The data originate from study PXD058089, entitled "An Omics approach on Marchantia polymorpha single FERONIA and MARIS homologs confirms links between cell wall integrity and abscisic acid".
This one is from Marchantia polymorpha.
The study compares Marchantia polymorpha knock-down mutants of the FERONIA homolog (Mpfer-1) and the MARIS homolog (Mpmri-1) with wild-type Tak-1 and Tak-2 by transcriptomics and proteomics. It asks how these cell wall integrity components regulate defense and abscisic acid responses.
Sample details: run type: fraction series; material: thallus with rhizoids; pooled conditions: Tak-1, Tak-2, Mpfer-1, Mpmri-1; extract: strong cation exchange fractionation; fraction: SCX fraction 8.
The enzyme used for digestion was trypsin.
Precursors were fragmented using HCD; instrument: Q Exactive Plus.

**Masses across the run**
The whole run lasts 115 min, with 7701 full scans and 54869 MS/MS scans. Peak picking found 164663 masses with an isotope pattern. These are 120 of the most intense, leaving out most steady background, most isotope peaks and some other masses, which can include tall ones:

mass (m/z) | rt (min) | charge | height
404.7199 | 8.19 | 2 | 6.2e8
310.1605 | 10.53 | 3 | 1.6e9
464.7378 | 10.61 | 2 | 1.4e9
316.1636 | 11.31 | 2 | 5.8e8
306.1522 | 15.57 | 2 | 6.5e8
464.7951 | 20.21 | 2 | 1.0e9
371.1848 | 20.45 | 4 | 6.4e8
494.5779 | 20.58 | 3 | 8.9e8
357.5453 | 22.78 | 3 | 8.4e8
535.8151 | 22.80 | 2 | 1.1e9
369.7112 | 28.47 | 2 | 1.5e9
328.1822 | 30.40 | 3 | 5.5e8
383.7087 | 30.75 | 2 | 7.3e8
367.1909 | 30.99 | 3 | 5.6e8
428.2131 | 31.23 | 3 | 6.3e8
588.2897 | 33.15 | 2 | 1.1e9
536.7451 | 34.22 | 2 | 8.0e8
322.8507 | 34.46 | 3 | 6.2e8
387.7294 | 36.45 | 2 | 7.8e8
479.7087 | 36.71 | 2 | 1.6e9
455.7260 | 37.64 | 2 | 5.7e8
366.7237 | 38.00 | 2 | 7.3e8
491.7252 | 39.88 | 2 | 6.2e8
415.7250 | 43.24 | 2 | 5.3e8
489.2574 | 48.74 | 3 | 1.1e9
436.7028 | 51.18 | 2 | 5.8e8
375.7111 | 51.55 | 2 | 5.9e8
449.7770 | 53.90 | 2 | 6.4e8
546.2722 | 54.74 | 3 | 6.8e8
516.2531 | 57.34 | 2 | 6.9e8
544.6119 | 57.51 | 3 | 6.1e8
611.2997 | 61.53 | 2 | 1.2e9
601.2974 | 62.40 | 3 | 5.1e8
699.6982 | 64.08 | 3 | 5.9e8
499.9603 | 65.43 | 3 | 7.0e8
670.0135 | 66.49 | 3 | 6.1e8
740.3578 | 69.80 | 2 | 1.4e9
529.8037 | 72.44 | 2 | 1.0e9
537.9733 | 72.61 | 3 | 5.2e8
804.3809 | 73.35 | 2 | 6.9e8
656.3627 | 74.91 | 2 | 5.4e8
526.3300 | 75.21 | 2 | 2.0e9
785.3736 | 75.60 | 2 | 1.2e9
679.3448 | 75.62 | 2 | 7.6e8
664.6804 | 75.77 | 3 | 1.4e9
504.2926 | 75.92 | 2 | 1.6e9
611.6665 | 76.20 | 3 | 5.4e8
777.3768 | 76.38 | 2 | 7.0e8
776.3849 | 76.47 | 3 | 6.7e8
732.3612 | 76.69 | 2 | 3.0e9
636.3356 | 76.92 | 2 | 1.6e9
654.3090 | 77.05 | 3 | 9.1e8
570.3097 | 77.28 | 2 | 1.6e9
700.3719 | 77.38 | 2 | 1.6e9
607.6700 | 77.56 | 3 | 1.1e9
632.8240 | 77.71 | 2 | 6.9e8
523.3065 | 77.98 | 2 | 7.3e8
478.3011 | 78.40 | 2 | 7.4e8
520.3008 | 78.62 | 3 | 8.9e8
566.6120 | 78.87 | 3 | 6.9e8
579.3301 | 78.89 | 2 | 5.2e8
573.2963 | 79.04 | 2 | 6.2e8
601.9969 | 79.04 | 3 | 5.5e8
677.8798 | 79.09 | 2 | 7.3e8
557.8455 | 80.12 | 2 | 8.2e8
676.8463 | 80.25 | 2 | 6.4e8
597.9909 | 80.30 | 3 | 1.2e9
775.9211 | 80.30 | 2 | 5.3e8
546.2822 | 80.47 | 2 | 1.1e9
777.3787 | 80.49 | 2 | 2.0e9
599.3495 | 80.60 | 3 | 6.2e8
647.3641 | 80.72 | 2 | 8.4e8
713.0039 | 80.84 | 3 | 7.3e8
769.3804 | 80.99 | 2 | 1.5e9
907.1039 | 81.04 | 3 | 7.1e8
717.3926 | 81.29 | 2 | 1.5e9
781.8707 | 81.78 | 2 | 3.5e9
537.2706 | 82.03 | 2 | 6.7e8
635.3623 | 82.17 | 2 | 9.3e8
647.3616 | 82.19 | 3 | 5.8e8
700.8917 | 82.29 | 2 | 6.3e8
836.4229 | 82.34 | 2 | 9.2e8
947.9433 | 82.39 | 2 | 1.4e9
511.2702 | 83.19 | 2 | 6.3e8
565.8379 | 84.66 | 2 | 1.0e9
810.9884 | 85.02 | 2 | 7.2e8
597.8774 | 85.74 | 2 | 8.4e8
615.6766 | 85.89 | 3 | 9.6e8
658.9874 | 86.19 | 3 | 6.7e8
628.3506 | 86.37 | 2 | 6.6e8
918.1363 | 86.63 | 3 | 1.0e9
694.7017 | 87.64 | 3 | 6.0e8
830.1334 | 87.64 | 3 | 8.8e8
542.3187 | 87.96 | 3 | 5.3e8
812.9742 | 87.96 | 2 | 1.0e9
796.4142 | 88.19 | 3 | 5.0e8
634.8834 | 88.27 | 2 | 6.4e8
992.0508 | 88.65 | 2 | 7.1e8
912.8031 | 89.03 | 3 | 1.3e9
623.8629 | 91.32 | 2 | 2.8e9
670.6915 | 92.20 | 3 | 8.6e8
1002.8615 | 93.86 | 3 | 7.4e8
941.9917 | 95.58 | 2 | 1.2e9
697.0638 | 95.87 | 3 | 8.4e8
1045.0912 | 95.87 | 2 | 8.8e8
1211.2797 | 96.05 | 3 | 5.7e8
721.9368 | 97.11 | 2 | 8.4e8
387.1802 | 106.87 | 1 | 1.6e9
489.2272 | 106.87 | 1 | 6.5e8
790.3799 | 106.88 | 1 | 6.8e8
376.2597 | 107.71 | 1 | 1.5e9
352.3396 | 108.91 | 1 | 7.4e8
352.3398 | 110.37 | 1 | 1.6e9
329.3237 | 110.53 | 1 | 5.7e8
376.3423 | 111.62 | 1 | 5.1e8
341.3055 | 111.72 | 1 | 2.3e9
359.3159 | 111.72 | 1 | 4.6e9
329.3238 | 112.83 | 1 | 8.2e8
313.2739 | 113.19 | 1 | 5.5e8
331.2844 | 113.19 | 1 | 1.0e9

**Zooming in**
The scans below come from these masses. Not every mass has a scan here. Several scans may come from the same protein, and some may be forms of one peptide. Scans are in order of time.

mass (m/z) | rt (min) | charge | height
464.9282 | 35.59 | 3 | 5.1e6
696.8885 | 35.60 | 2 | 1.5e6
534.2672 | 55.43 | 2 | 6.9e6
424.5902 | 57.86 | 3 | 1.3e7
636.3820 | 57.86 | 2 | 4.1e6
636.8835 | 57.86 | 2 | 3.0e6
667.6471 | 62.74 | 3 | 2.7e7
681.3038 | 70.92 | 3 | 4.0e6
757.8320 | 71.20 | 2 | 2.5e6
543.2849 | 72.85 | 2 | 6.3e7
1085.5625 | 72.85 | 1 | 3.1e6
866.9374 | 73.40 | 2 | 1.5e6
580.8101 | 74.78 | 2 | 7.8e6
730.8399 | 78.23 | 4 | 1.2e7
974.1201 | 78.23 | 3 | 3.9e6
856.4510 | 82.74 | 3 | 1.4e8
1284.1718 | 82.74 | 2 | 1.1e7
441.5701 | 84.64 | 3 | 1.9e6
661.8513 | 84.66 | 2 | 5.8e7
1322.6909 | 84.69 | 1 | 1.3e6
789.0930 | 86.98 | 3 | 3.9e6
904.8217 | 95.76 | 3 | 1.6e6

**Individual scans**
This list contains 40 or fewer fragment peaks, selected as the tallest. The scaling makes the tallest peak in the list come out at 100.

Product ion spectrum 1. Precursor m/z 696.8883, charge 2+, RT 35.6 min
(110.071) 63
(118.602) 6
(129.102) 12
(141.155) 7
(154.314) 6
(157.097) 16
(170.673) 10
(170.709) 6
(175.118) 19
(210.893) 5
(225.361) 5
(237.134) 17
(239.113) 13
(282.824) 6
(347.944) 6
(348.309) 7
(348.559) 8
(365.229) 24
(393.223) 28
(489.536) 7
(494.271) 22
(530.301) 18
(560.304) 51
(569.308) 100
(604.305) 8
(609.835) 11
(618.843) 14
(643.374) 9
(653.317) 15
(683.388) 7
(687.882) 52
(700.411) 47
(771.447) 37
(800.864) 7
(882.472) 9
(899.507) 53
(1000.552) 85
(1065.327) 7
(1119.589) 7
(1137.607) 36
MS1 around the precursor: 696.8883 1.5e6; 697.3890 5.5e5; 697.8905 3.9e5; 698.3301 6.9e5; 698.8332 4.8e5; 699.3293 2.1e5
Best match: GVVHTQAGLGAQVR
Probability correct: 99%
Identified fragments: 175.118 (y1), 530.301 (y5), 700.411 (y7), 771.447 (y8), 899.507 (y9), 1000.552 (y10), 1137.607 (y11), 569.308 (y11²⁺), 618.843 (y12²⁺), 157.097 (b2), 393.223 (b4), 494.271 (b5), 1119.589 (b12), 560.304 (b12²⁺), 609.835 (b13²⁺), 683.388 (y7-NH3), 882.472 (y9-NH3), 129.102 (a2), 365.229 (a4), 687.882 (parent-H2O²⁺), 237.134 (int VH), 239.113 (int HT), 110.071 (Imm-H)

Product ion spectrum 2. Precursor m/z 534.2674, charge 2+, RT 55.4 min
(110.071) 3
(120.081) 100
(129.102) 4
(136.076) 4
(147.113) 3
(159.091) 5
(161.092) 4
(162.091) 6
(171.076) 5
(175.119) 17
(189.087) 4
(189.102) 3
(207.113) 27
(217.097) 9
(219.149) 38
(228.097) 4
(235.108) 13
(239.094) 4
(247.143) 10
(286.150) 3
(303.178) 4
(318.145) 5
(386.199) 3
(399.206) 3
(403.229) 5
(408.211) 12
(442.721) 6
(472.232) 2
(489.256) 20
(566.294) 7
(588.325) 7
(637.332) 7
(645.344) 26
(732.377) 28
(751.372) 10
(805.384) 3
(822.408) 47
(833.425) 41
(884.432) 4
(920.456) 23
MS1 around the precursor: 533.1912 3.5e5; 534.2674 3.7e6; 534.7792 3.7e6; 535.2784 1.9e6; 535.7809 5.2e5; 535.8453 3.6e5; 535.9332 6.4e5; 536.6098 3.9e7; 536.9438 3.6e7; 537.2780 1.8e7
Best match: FSTSGVWQR
Probability correct: 99%
Identified fragments: 175.119 (y1), 303.178 (y2), 489.256 (y3), 588.325 (y4), 645.344 (y5), 732.377 (y6), 833.425 (y7), 920.456 (y8), 235.108 (b2), 286.150 (y2-NH3), 472.232 (y3-NH3), 408.211 (y7-H2O²⁺), 217.097 (b2-H2O), 318.145 (b3-H2O), 207.113 (a2), 161.092 (int ST-CO), 171.076 (int ST-H2O), 189.087 (int ST), 120.081 (Imm-F), 159.091 (Imm-W)

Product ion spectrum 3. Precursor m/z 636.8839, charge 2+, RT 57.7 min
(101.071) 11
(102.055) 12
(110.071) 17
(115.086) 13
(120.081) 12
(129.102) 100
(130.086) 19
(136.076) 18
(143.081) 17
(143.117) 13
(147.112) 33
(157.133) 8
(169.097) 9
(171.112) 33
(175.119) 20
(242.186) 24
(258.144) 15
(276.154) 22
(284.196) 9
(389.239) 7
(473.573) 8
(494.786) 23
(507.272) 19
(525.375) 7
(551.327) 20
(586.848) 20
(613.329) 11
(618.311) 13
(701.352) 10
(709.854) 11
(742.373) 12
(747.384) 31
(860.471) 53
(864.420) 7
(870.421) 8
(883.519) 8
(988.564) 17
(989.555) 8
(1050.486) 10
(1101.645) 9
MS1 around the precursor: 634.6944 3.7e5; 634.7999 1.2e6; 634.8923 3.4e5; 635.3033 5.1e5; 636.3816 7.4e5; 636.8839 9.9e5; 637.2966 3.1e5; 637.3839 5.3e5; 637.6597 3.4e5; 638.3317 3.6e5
Best match: VALKLESAALEK as its M+1 isotope
Probability correct: 99%
Identified fragments: 147.112 (y1), 276.154 (y2), 389.239 (y3), 747.384 (y7), 860.471 (y8), 988.564 (y9), 494.786 (y9²⁺), 1101.645 (y10), 551.327 (y10²⁺), 586.848 (y11²⁺), 171.112 (b2), 284.196 (b3), 525.375 (b5), 883.519 (b9), 129.102 (y1-H2O), 130.086 (y1-NH3), 258.144 (y2-H2O), 143.117 (a2), 115.086 (int AA-CO), 143.081 (int AA), 242.186 (int LK), 102.055 (Imm-E)

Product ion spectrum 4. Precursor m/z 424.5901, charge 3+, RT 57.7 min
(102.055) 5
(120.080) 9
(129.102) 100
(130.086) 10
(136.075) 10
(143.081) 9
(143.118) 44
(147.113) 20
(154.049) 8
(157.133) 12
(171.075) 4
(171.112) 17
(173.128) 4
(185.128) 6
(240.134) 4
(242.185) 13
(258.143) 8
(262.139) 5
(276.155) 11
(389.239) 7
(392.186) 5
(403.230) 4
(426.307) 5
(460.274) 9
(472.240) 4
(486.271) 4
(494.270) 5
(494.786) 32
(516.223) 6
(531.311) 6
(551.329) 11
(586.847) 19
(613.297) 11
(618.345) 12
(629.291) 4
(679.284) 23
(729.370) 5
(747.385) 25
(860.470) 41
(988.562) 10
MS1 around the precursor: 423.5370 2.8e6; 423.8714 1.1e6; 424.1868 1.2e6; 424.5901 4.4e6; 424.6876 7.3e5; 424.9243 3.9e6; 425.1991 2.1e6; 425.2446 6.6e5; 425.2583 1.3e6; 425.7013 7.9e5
Best match: VALKLESAALEK
Probability correct: 99%
Identified fragments: 147.113 (y1), 276.155 (y2), 389.239 (y3), 460.274 (y4), 531.311 (y5), 618.345 (y6), 747.385 (y7), 860.470 (y8), 988.562 (y9), 494.786 (y9²⁺), 551.329 (y10²⁺), 586.847 (y11²⁺), 171.112 (b2), 129.102 (y1-H2O), 130.086 (y1-NH3), 258.143 (y2-H2O), 729.370 (y7-H2O), 486.271 (y9-NH3²⁺), 143.118 (a2), 143.081 (int AA), 157.133 (int AL-CO), 185.128 (int AL), 242.185 (int LK), 426.307 (int ALKL), 102.055 (Imm-E)

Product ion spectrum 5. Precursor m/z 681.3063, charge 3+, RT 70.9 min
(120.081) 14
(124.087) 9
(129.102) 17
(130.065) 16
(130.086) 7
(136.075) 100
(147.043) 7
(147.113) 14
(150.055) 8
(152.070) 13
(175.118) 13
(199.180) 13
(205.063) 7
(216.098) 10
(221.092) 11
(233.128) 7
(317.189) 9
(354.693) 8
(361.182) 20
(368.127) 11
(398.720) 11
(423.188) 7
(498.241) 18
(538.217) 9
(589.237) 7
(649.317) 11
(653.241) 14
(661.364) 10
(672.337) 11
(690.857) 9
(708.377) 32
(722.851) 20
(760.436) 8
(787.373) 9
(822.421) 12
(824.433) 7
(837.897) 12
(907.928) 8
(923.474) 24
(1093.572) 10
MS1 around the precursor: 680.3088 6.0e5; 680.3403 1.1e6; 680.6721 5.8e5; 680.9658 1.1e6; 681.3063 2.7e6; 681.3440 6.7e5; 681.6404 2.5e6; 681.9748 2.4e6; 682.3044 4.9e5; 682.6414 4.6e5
Best match: YGM(+15.99)TEFGM(+15.99)GLTNPLHGER
Probability correct: 99%
Identified fragments: 175.118 (y1), 361.182 (y3), 498.241 (y4), 708.377 (y6), 354.693 (y6²⁺), 822.421 (y7), 923.474 (y8), 1093.572 (y10), 649.317 (y12²⁺), 722.851 (y13²⁺), 787.373 (y14²⁺), 837.897 (y15²⁺), 221.092 (b2), 368.127 (b3), 690.857 (y13-CH4SO²⁺), 205.063 (int GM(+15.99)), 216.098 (int TN), 120.081 (Imm-F), 136.075 (Imm-Y)

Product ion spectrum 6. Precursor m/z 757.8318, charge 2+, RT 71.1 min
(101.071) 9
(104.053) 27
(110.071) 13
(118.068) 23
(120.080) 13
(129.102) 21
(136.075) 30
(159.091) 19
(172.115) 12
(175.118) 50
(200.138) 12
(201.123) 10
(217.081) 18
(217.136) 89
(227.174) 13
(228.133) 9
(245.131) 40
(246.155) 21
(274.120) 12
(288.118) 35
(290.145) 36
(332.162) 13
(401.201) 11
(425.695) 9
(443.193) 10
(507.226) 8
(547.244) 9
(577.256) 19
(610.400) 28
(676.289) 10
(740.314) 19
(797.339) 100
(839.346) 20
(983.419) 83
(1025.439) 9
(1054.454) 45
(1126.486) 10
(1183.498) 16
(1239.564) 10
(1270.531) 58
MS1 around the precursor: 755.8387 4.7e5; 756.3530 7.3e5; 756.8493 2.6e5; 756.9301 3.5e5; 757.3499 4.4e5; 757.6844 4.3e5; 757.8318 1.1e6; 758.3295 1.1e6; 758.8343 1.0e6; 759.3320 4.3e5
Best match: MLSEAWGYTADDR
Probability correct: 99%
Identified fragments: 175.118 (y1), 290.145 (y2), 577.256 (y5), 740.314 (y6), 797.339 (y7), 983.419 (y8), 1054.454 (y9), 1183.498 (y10), 1270.531 (y11), 245.131 (b2), 332.162 (b3), 443.193 (b4-H2O), 217.136 (a2), 201.123 (int LS), 217.081 (int SE), 288.118 (int SEA), 401.201 (int LSEA), 104.053 (Imm-M), 136.075 (Imm-Y), 159.091 (Imm-W)

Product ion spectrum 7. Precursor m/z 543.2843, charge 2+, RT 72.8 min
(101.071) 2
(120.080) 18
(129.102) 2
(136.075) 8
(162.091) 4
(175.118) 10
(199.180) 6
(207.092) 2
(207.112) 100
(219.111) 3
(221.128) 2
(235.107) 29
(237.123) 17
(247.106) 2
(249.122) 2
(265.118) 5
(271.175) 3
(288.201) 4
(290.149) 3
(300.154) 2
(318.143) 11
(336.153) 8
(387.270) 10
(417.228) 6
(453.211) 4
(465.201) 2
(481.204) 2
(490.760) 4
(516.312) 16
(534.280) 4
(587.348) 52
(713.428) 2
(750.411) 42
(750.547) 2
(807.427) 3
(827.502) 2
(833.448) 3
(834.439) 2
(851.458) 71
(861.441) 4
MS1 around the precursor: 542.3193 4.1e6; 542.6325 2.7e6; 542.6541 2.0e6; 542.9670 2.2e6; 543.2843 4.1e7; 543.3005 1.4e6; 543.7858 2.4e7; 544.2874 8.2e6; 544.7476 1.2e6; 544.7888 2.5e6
Best match: SFTYAEVLR
Probability correct: 99%
Identified fragments: 175.118 (y1), 288.201 (y2), 387.270 (y3), 516.312 (y4), 587.348 (y5), 750.411 (y6), 851.458 (y7), 235.107 (b2), 336.153 (b3), 271.175 (y2-NH3), 833.448 (y7-H2O), 834.439 (y7-NH3), 417.228 (y7-H2O²⁺), 490.760 (y8-H2O²⁺), 318.143 (b3-H2O), 481.204 (b4-H2O), 207.112 (a2), 534.280 (parent-H2O²⁺), 221.128 (int FT-CO), 237.123 (int TY-CO), 247.106 (int TY-H2O), 249.122 (int FT), 265.118 (int TY), 300.154 (int AEV), 120.080 (Imm-F), 136.075 (Imm-Y)

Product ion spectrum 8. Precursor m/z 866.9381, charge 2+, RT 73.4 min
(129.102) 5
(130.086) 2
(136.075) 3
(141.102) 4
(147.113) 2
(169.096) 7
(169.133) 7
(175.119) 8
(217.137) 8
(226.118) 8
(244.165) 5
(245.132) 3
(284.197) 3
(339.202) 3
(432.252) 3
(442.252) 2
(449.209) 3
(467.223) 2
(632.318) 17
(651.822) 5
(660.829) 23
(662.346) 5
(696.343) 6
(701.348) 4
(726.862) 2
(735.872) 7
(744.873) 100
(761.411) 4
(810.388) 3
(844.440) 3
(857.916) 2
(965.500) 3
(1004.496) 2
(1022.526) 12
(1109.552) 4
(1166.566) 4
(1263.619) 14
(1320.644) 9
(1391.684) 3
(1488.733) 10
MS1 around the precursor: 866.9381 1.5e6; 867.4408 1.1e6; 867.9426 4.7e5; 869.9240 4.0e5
Best match: LMPAGPGSGGFVTESAVR
Probability correct: 99%
Identified fragments: 175.119 (y1), 432.252 (y4), 662.346 (y6), 761.411 (y7), 965.500 (y9), 1022.526 (y10), 1109.552 (y11), 1166.566 (y12), 1263.619 (y13), 632.318 (y13²⁺), 1320.644 (y14), 660.829 (y14²⁺), 1391.684 (y15), 696.343 (y15²⁺), 1488.733 (y16), 744.873 (y16²⁺), 810.388 (y17²⁺), 245.132 (b2), 1004.496 (y10-H2O), 651.822 (y14-H2O²⁺), 735.872 (y16-H2O²⁺), 217.137 (a2), 857.916 (parent-H2O²⁺), 141.102 (int PA-CO), 169.096 (int PA), 226.118 (int PAG), 467.223 (int PAGPGS)

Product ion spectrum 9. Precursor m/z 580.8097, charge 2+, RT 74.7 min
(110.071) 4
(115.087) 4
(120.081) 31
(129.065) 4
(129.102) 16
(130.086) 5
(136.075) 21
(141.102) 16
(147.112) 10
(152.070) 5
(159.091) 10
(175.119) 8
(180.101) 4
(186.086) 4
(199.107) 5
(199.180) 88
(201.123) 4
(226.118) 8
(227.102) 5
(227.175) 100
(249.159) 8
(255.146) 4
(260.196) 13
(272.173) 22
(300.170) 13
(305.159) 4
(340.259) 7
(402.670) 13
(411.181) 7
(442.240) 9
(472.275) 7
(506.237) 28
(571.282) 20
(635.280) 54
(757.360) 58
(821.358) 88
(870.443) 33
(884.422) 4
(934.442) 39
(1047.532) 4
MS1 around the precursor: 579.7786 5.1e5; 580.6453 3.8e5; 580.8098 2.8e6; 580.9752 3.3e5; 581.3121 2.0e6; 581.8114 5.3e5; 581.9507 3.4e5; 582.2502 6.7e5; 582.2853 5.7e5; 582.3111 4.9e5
Best match: LLIWESM(+15.99)PR
Probability correct: 99%
Identified fragments: 175.119 (y1), 272.173 (y2), 506.237 (y4), 635.280 (y5), 821.358 (y6), 411.181 (y6²⁺), 934.442 (y7), 1047.532 (y8), 227.175 (b2), 340.259 (b3), 255.146 (y2-NH3), 442.240 (y4-CH4SO), 571.282 (y5-CH4SO), 757.360 (y6-CH4SO), 402.670 (y6-NH3²⁺), 870.443 (y7-CH4SO), 199.180 (a2), 300.170 (int IW), 159.091 (Imm-W)

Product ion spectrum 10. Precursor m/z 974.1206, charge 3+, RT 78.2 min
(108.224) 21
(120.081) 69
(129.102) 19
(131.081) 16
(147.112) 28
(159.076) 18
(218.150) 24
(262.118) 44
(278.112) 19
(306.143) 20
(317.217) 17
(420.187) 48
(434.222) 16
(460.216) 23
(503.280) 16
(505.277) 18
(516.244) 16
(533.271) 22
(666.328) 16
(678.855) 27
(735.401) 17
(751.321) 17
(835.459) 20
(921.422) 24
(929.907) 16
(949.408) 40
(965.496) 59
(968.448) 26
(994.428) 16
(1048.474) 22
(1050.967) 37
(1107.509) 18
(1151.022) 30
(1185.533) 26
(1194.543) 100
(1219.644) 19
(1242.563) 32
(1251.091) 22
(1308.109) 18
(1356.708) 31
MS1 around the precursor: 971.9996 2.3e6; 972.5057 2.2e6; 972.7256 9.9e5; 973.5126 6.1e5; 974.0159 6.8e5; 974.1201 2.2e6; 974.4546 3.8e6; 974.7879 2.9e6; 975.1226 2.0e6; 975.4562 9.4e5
Best match: SAFNISSILENKDGSN(+0.98)GHVAEGEESAEK
Probability correct: 85%
Alternative assignments: SAFNISSILEN(+0.98)KDGSNGHVAEGEESAEK (confidence 5%)
Too few site-determining ions to place the modification firmly.
Identified fragments for the first candidate: 147.112 (y1), 434.222 (y4), 949.408 (y9), 1048.474 (y10), 1185.533 (y11), 1242.563 (y12), 751.321 (y15²⁺), 929.907 (y18²⁺), 994.428 (y19²⁺), 1050.967 (y20²⁺), 1107.509 (y21²⁺), 1151.022 (y22²⁺), 1194.543 (y23²⁺), 1251.091 (y24²⁺), 1308.109 (y25²⁺), 921.422 (y26³⁺), 159.076 (b2), 306.143 (b3), 420.187 (b4), 533.271 (b5), 129.102 (y1-H2O), 516.244 (b5-NH3), 131.081 (a2), 505.277 (a5), 968.448 (parent-NH3³⁺), 262.118 (int FN), 120.081 (Imm-F)

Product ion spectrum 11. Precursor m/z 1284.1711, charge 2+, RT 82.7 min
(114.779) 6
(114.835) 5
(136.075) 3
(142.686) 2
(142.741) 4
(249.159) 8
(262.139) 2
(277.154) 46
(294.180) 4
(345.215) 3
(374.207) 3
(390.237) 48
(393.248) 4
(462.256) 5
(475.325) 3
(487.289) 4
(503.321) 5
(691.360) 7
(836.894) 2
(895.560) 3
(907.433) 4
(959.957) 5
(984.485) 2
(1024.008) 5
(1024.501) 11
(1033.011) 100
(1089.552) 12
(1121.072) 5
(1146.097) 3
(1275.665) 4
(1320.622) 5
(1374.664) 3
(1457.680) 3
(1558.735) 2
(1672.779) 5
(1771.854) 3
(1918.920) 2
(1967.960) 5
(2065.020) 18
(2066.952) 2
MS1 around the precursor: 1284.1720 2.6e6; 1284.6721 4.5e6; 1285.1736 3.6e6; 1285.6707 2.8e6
Best match: LYILPPVVNTHGNEITDTQSLDK
Probability correct: 99%
Identified fragments: 262.139 (y2), 462.256 (y4), 691.360 (y6), 907.433 (y8), 1320.622 (y12), 1457.680 (y13), 1558.735 (y14), 1672.779 (y15), 836.894 (y15²⁺), 1771.854 (y16), 1967.960 (y18), 984.485 (y18²⁺), 2065.020 (y19), 1033.011 (y19²⁺), 1089.552 (y20²⁺), 1146.097 (y21²⁺), 277.154 (b2), 390.237 (b3), 503.321 (b4), 895.560 (b8), 1024.008 (y19-H2O²⁺), 1024.501 (y19-NH3²⁺), 249.159 (a2), 475.325 (a4), 1275.665 (parent-NH3²⁺), 294.180 (int PPV), 393.248 (int PPVV), 487.289 (int YILP), 136.075 (Imm-Y)

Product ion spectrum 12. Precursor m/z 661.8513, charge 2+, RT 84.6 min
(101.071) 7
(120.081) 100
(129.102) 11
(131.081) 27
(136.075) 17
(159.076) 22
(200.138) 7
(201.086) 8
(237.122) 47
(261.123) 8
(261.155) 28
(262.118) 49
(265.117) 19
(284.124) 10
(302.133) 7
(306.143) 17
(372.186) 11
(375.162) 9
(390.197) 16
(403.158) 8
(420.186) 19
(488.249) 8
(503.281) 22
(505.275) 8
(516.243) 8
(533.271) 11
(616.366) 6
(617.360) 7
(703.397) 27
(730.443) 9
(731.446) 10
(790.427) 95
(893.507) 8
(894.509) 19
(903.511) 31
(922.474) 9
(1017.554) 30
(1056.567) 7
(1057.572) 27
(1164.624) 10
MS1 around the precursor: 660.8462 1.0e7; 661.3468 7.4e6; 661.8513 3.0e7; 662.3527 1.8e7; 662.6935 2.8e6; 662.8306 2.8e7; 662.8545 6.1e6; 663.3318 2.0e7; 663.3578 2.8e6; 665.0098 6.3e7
Relative to scan 10, the neutral mass is about 1597.65 Da lighter. Recurring here: scan 10's b2, b3, b4 and b5.
Best match: SAFNISSILENK
Probability correct: 99%
Identified fragments: 261.155 (y2), 390.197 (y3), 503.281 (y4), 616.366 (y5), 703.397 (y6), 790.427 (y7), 903.511 (y8), 1017.554 (y9), 1164.624 (y10), 159.076 (b2), 306.143 (b3), 420.186 (b4), 533.271 (b5), 129.102 (y1-H2O), 372.186 (y3-H2O), 403.158 (b4-NH3), 516.243 (b5-NH3), 131.081 (a2), 505.275 (a5), 262.118 (int FN), 120.081 (Imm-F)

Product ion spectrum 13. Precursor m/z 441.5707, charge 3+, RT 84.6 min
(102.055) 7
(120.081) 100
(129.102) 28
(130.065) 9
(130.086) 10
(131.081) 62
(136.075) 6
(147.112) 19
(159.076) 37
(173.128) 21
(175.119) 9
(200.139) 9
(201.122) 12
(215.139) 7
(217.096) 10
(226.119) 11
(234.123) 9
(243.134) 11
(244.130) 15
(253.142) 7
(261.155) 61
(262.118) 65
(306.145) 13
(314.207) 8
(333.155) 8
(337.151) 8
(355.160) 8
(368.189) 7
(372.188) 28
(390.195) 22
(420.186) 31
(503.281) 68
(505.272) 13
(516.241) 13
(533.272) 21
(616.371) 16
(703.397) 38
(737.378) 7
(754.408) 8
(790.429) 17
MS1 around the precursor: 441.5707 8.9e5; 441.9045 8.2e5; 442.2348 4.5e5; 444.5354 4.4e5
The same neutral mass as scan 12, in a different charge state and at about the same time. Recurring here: that scan's b4, b5, y2, y3, y4, y5, y6 and y7.
Best match: SAFNISSILENK
Probability correct: 99%
Identified fragments: 147.112 (y1), 261.155 (y2), 131.081 (y2²⁺), 390.195 (y3), 503.281 (y4), 616.371 (y5), 703.397 (y6), 790.429 (y7), 159.076 (b2), 306.145 (b3), 420.186 (b4), 533.272 (b5), 129.102 (y1-H2O), 130.086 (y1-NH3), 244.130 (y2-NH3), 372.188 (y3-H2O), 516.241 (b5-NH3), 505.272 (a5), 173.128 (int IS-CO), 201.122 (int IS), 215.139 (int LE-CO), 234.123 (int FN-CO), 243.134 (int LE), 262.118 (int FN), 314.207 (int SIL), 333.155 (int AFN), 102.055 (Imm-E), 120.081 (Imm-F)

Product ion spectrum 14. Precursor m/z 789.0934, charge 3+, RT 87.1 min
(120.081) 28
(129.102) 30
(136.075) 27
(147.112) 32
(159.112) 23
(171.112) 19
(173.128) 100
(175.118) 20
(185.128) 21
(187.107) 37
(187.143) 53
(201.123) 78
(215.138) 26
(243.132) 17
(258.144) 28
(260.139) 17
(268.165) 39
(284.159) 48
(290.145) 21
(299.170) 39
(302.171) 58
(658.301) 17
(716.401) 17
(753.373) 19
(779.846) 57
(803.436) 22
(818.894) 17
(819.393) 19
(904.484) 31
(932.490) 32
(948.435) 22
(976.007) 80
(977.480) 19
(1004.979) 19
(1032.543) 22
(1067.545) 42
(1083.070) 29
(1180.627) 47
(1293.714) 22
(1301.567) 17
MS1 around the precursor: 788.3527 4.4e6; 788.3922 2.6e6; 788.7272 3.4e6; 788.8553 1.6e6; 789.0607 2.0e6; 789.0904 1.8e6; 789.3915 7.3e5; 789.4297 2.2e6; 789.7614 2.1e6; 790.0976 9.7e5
Best match: SLTLSGEEAALIIYTSGTTGRPK
Probability correct: 99%
Identified fragments: 147.112 (y1), 716.401 (y7), 803.436 (y8), 904.484 (y9), 1067.545 (y10), 1180.627 (y11), 1293.714 (y12), 932.490 (y18²⁺), 976.007 (y19²⁺), 1032.543 (y20²⁺), 1083.070 (y21²⁺), 201.123 (b2), 302.171 (b3), 129.102 (y1-H2O), 284.159 (b3-H2O), 173.128 (a2), 185.128 (int AL), 187.143 (int LT-CO), 215.138 (int LT), 258.144 (int LSG), 136.075 (Imm-Y)

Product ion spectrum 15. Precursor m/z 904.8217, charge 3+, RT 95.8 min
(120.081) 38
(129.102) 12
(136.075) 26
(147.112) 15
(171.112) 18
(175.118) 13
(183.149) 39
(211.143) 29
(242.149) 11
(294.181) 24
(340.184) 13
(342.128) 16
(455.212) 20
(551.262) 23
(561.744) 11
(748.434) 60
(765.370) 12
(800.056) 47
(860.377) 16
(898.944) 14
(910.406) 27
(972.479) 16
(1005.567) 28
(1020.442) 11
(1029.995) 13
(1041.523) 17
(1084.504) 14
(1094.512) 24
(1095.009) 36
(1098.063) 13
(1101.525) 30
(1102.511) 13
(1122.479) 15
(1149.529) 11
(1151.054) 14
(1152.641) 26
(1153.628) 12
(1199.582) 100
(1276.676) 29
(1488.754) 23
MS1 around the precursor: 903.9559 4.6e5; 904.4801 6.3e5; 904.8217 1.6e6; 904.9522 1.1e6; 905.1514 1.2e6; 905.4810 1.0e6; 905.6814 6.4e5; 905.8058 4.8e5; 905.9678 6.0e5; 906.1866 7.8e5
Best match: SSYPVSGEVAATPITVFTGVPTIYVR as its M+1 isotope
Probability correct: 60%
Identified fragments: 175.118 (y1), 748.434 (y6), 1005.567 (y9), 1152.641 (y10), 1149.529 (b12), 242.149 (int VAA), 120.081 (Imm-F), 136.075 (Imm-Y)

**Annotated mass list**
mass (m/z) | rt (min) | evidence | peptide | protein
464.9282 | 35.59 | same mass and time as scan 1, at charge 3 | GVVHTQAGLGAQVR | Uncharacterized protein (A0A176VYD1)
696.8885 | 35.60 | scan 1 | GVVHTQAGLGAQVR | Uncharacterized protein (A0A176VYD1)
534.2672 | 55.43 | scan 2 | FSTSGVWQR | Uncharacterized protein (A0A176VYD1)
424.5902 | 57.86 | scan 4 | VALKLESAALEK | Uncharacterized protein (A0A176VYD1)
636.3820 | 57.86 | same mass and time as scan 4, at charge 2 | VALKLESAALEK | Uncharacterized protein (A0A176VYD1)
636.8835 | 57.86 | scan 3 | VALKLESAALEK as its M+1 isotope | Uncharacterized protein (A0A176VYD1)
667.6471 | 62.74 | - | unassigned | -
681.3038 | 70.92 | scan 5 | YGM(+15.99)TEFGM(+15.99)GLTNPLHGER | Uncharacterized protein (A0A176VYD1)
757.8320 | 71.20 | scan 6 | MLSEAWGYTADDR | Uncharacterized protein (A0A176VYD1)
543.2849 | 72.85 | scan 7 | SFTYAEVLR | Uncharacterized protein (A0A176VYD1)
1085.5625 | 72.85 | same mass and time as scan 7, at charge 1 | SFTYAEVLR | Uncharacterized protein (A0A176VYD1)
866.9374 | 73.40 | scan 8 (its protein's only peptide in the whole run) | LMPAGPGSGGFVTESAVR | SET domain-containing protein (A0A176VX71) (rests on one peptide)
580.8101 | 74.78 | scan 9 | LLIWESM(+15.99)PR | Uncharacterized protein (A0A176VYD1)
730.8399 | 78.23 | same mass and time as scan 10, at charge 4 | SAFNISSILENKDGSN(+0.98)GHVAEGEESAEK (site uncertain) | Uncharacterized protein (A0A176VYD1)
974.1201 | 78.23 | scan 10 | SAFNISSILENKDGSN(+0.98)GHVAEGEESAEK (site uncertain) | Uncharacterized protein (A0A176VYD1)
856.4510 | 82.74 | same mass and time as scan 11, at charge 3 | LYILPPVVNTHGNEITDTQSLDK | Uncharacterized protein (A0A176VYD1)
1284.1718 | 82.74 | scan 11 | LYILPPVVNTHGNEITDTQSLDK | Uncharacterized protein (A0A176VYD1)
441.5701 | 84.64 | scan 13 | SAFNISSILENK | Uncharacterized protein (A0A176VYD1)
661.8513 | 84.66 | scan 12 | SAFNISSILENK | Uncharacterized protein (A0A176VYD1)
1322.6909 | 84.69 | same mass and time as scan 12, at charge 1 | SAFNISSILENK | Uncharacterized protein (A0A176VYD1)
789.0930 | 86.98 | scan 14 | SLTLSGEEAALIIYTSGTTGRPK | Uncharacterized protein (A0A176VYD1)
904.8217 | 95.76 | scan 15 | SSYPVSGEVAATPITVFTGVPTIYVR as its M+1 isotope (uncertain) | Uncharacterized protein (A0A176VYD1), if the peptide is right

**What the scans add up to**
- Scans 1, 2, 3, 4, 5, 6, 7, 9, 10, 11, 12, 13 and 14: 11 peptides of Uncharacterized protein (AXG93_4620s2180, A0A176VYD1). These scans cover residues 41-52, 61-97, 222-244, 253-302, 335-343, 424-441 and 605-613 of its 633 residues. Scan 15 may belong here too.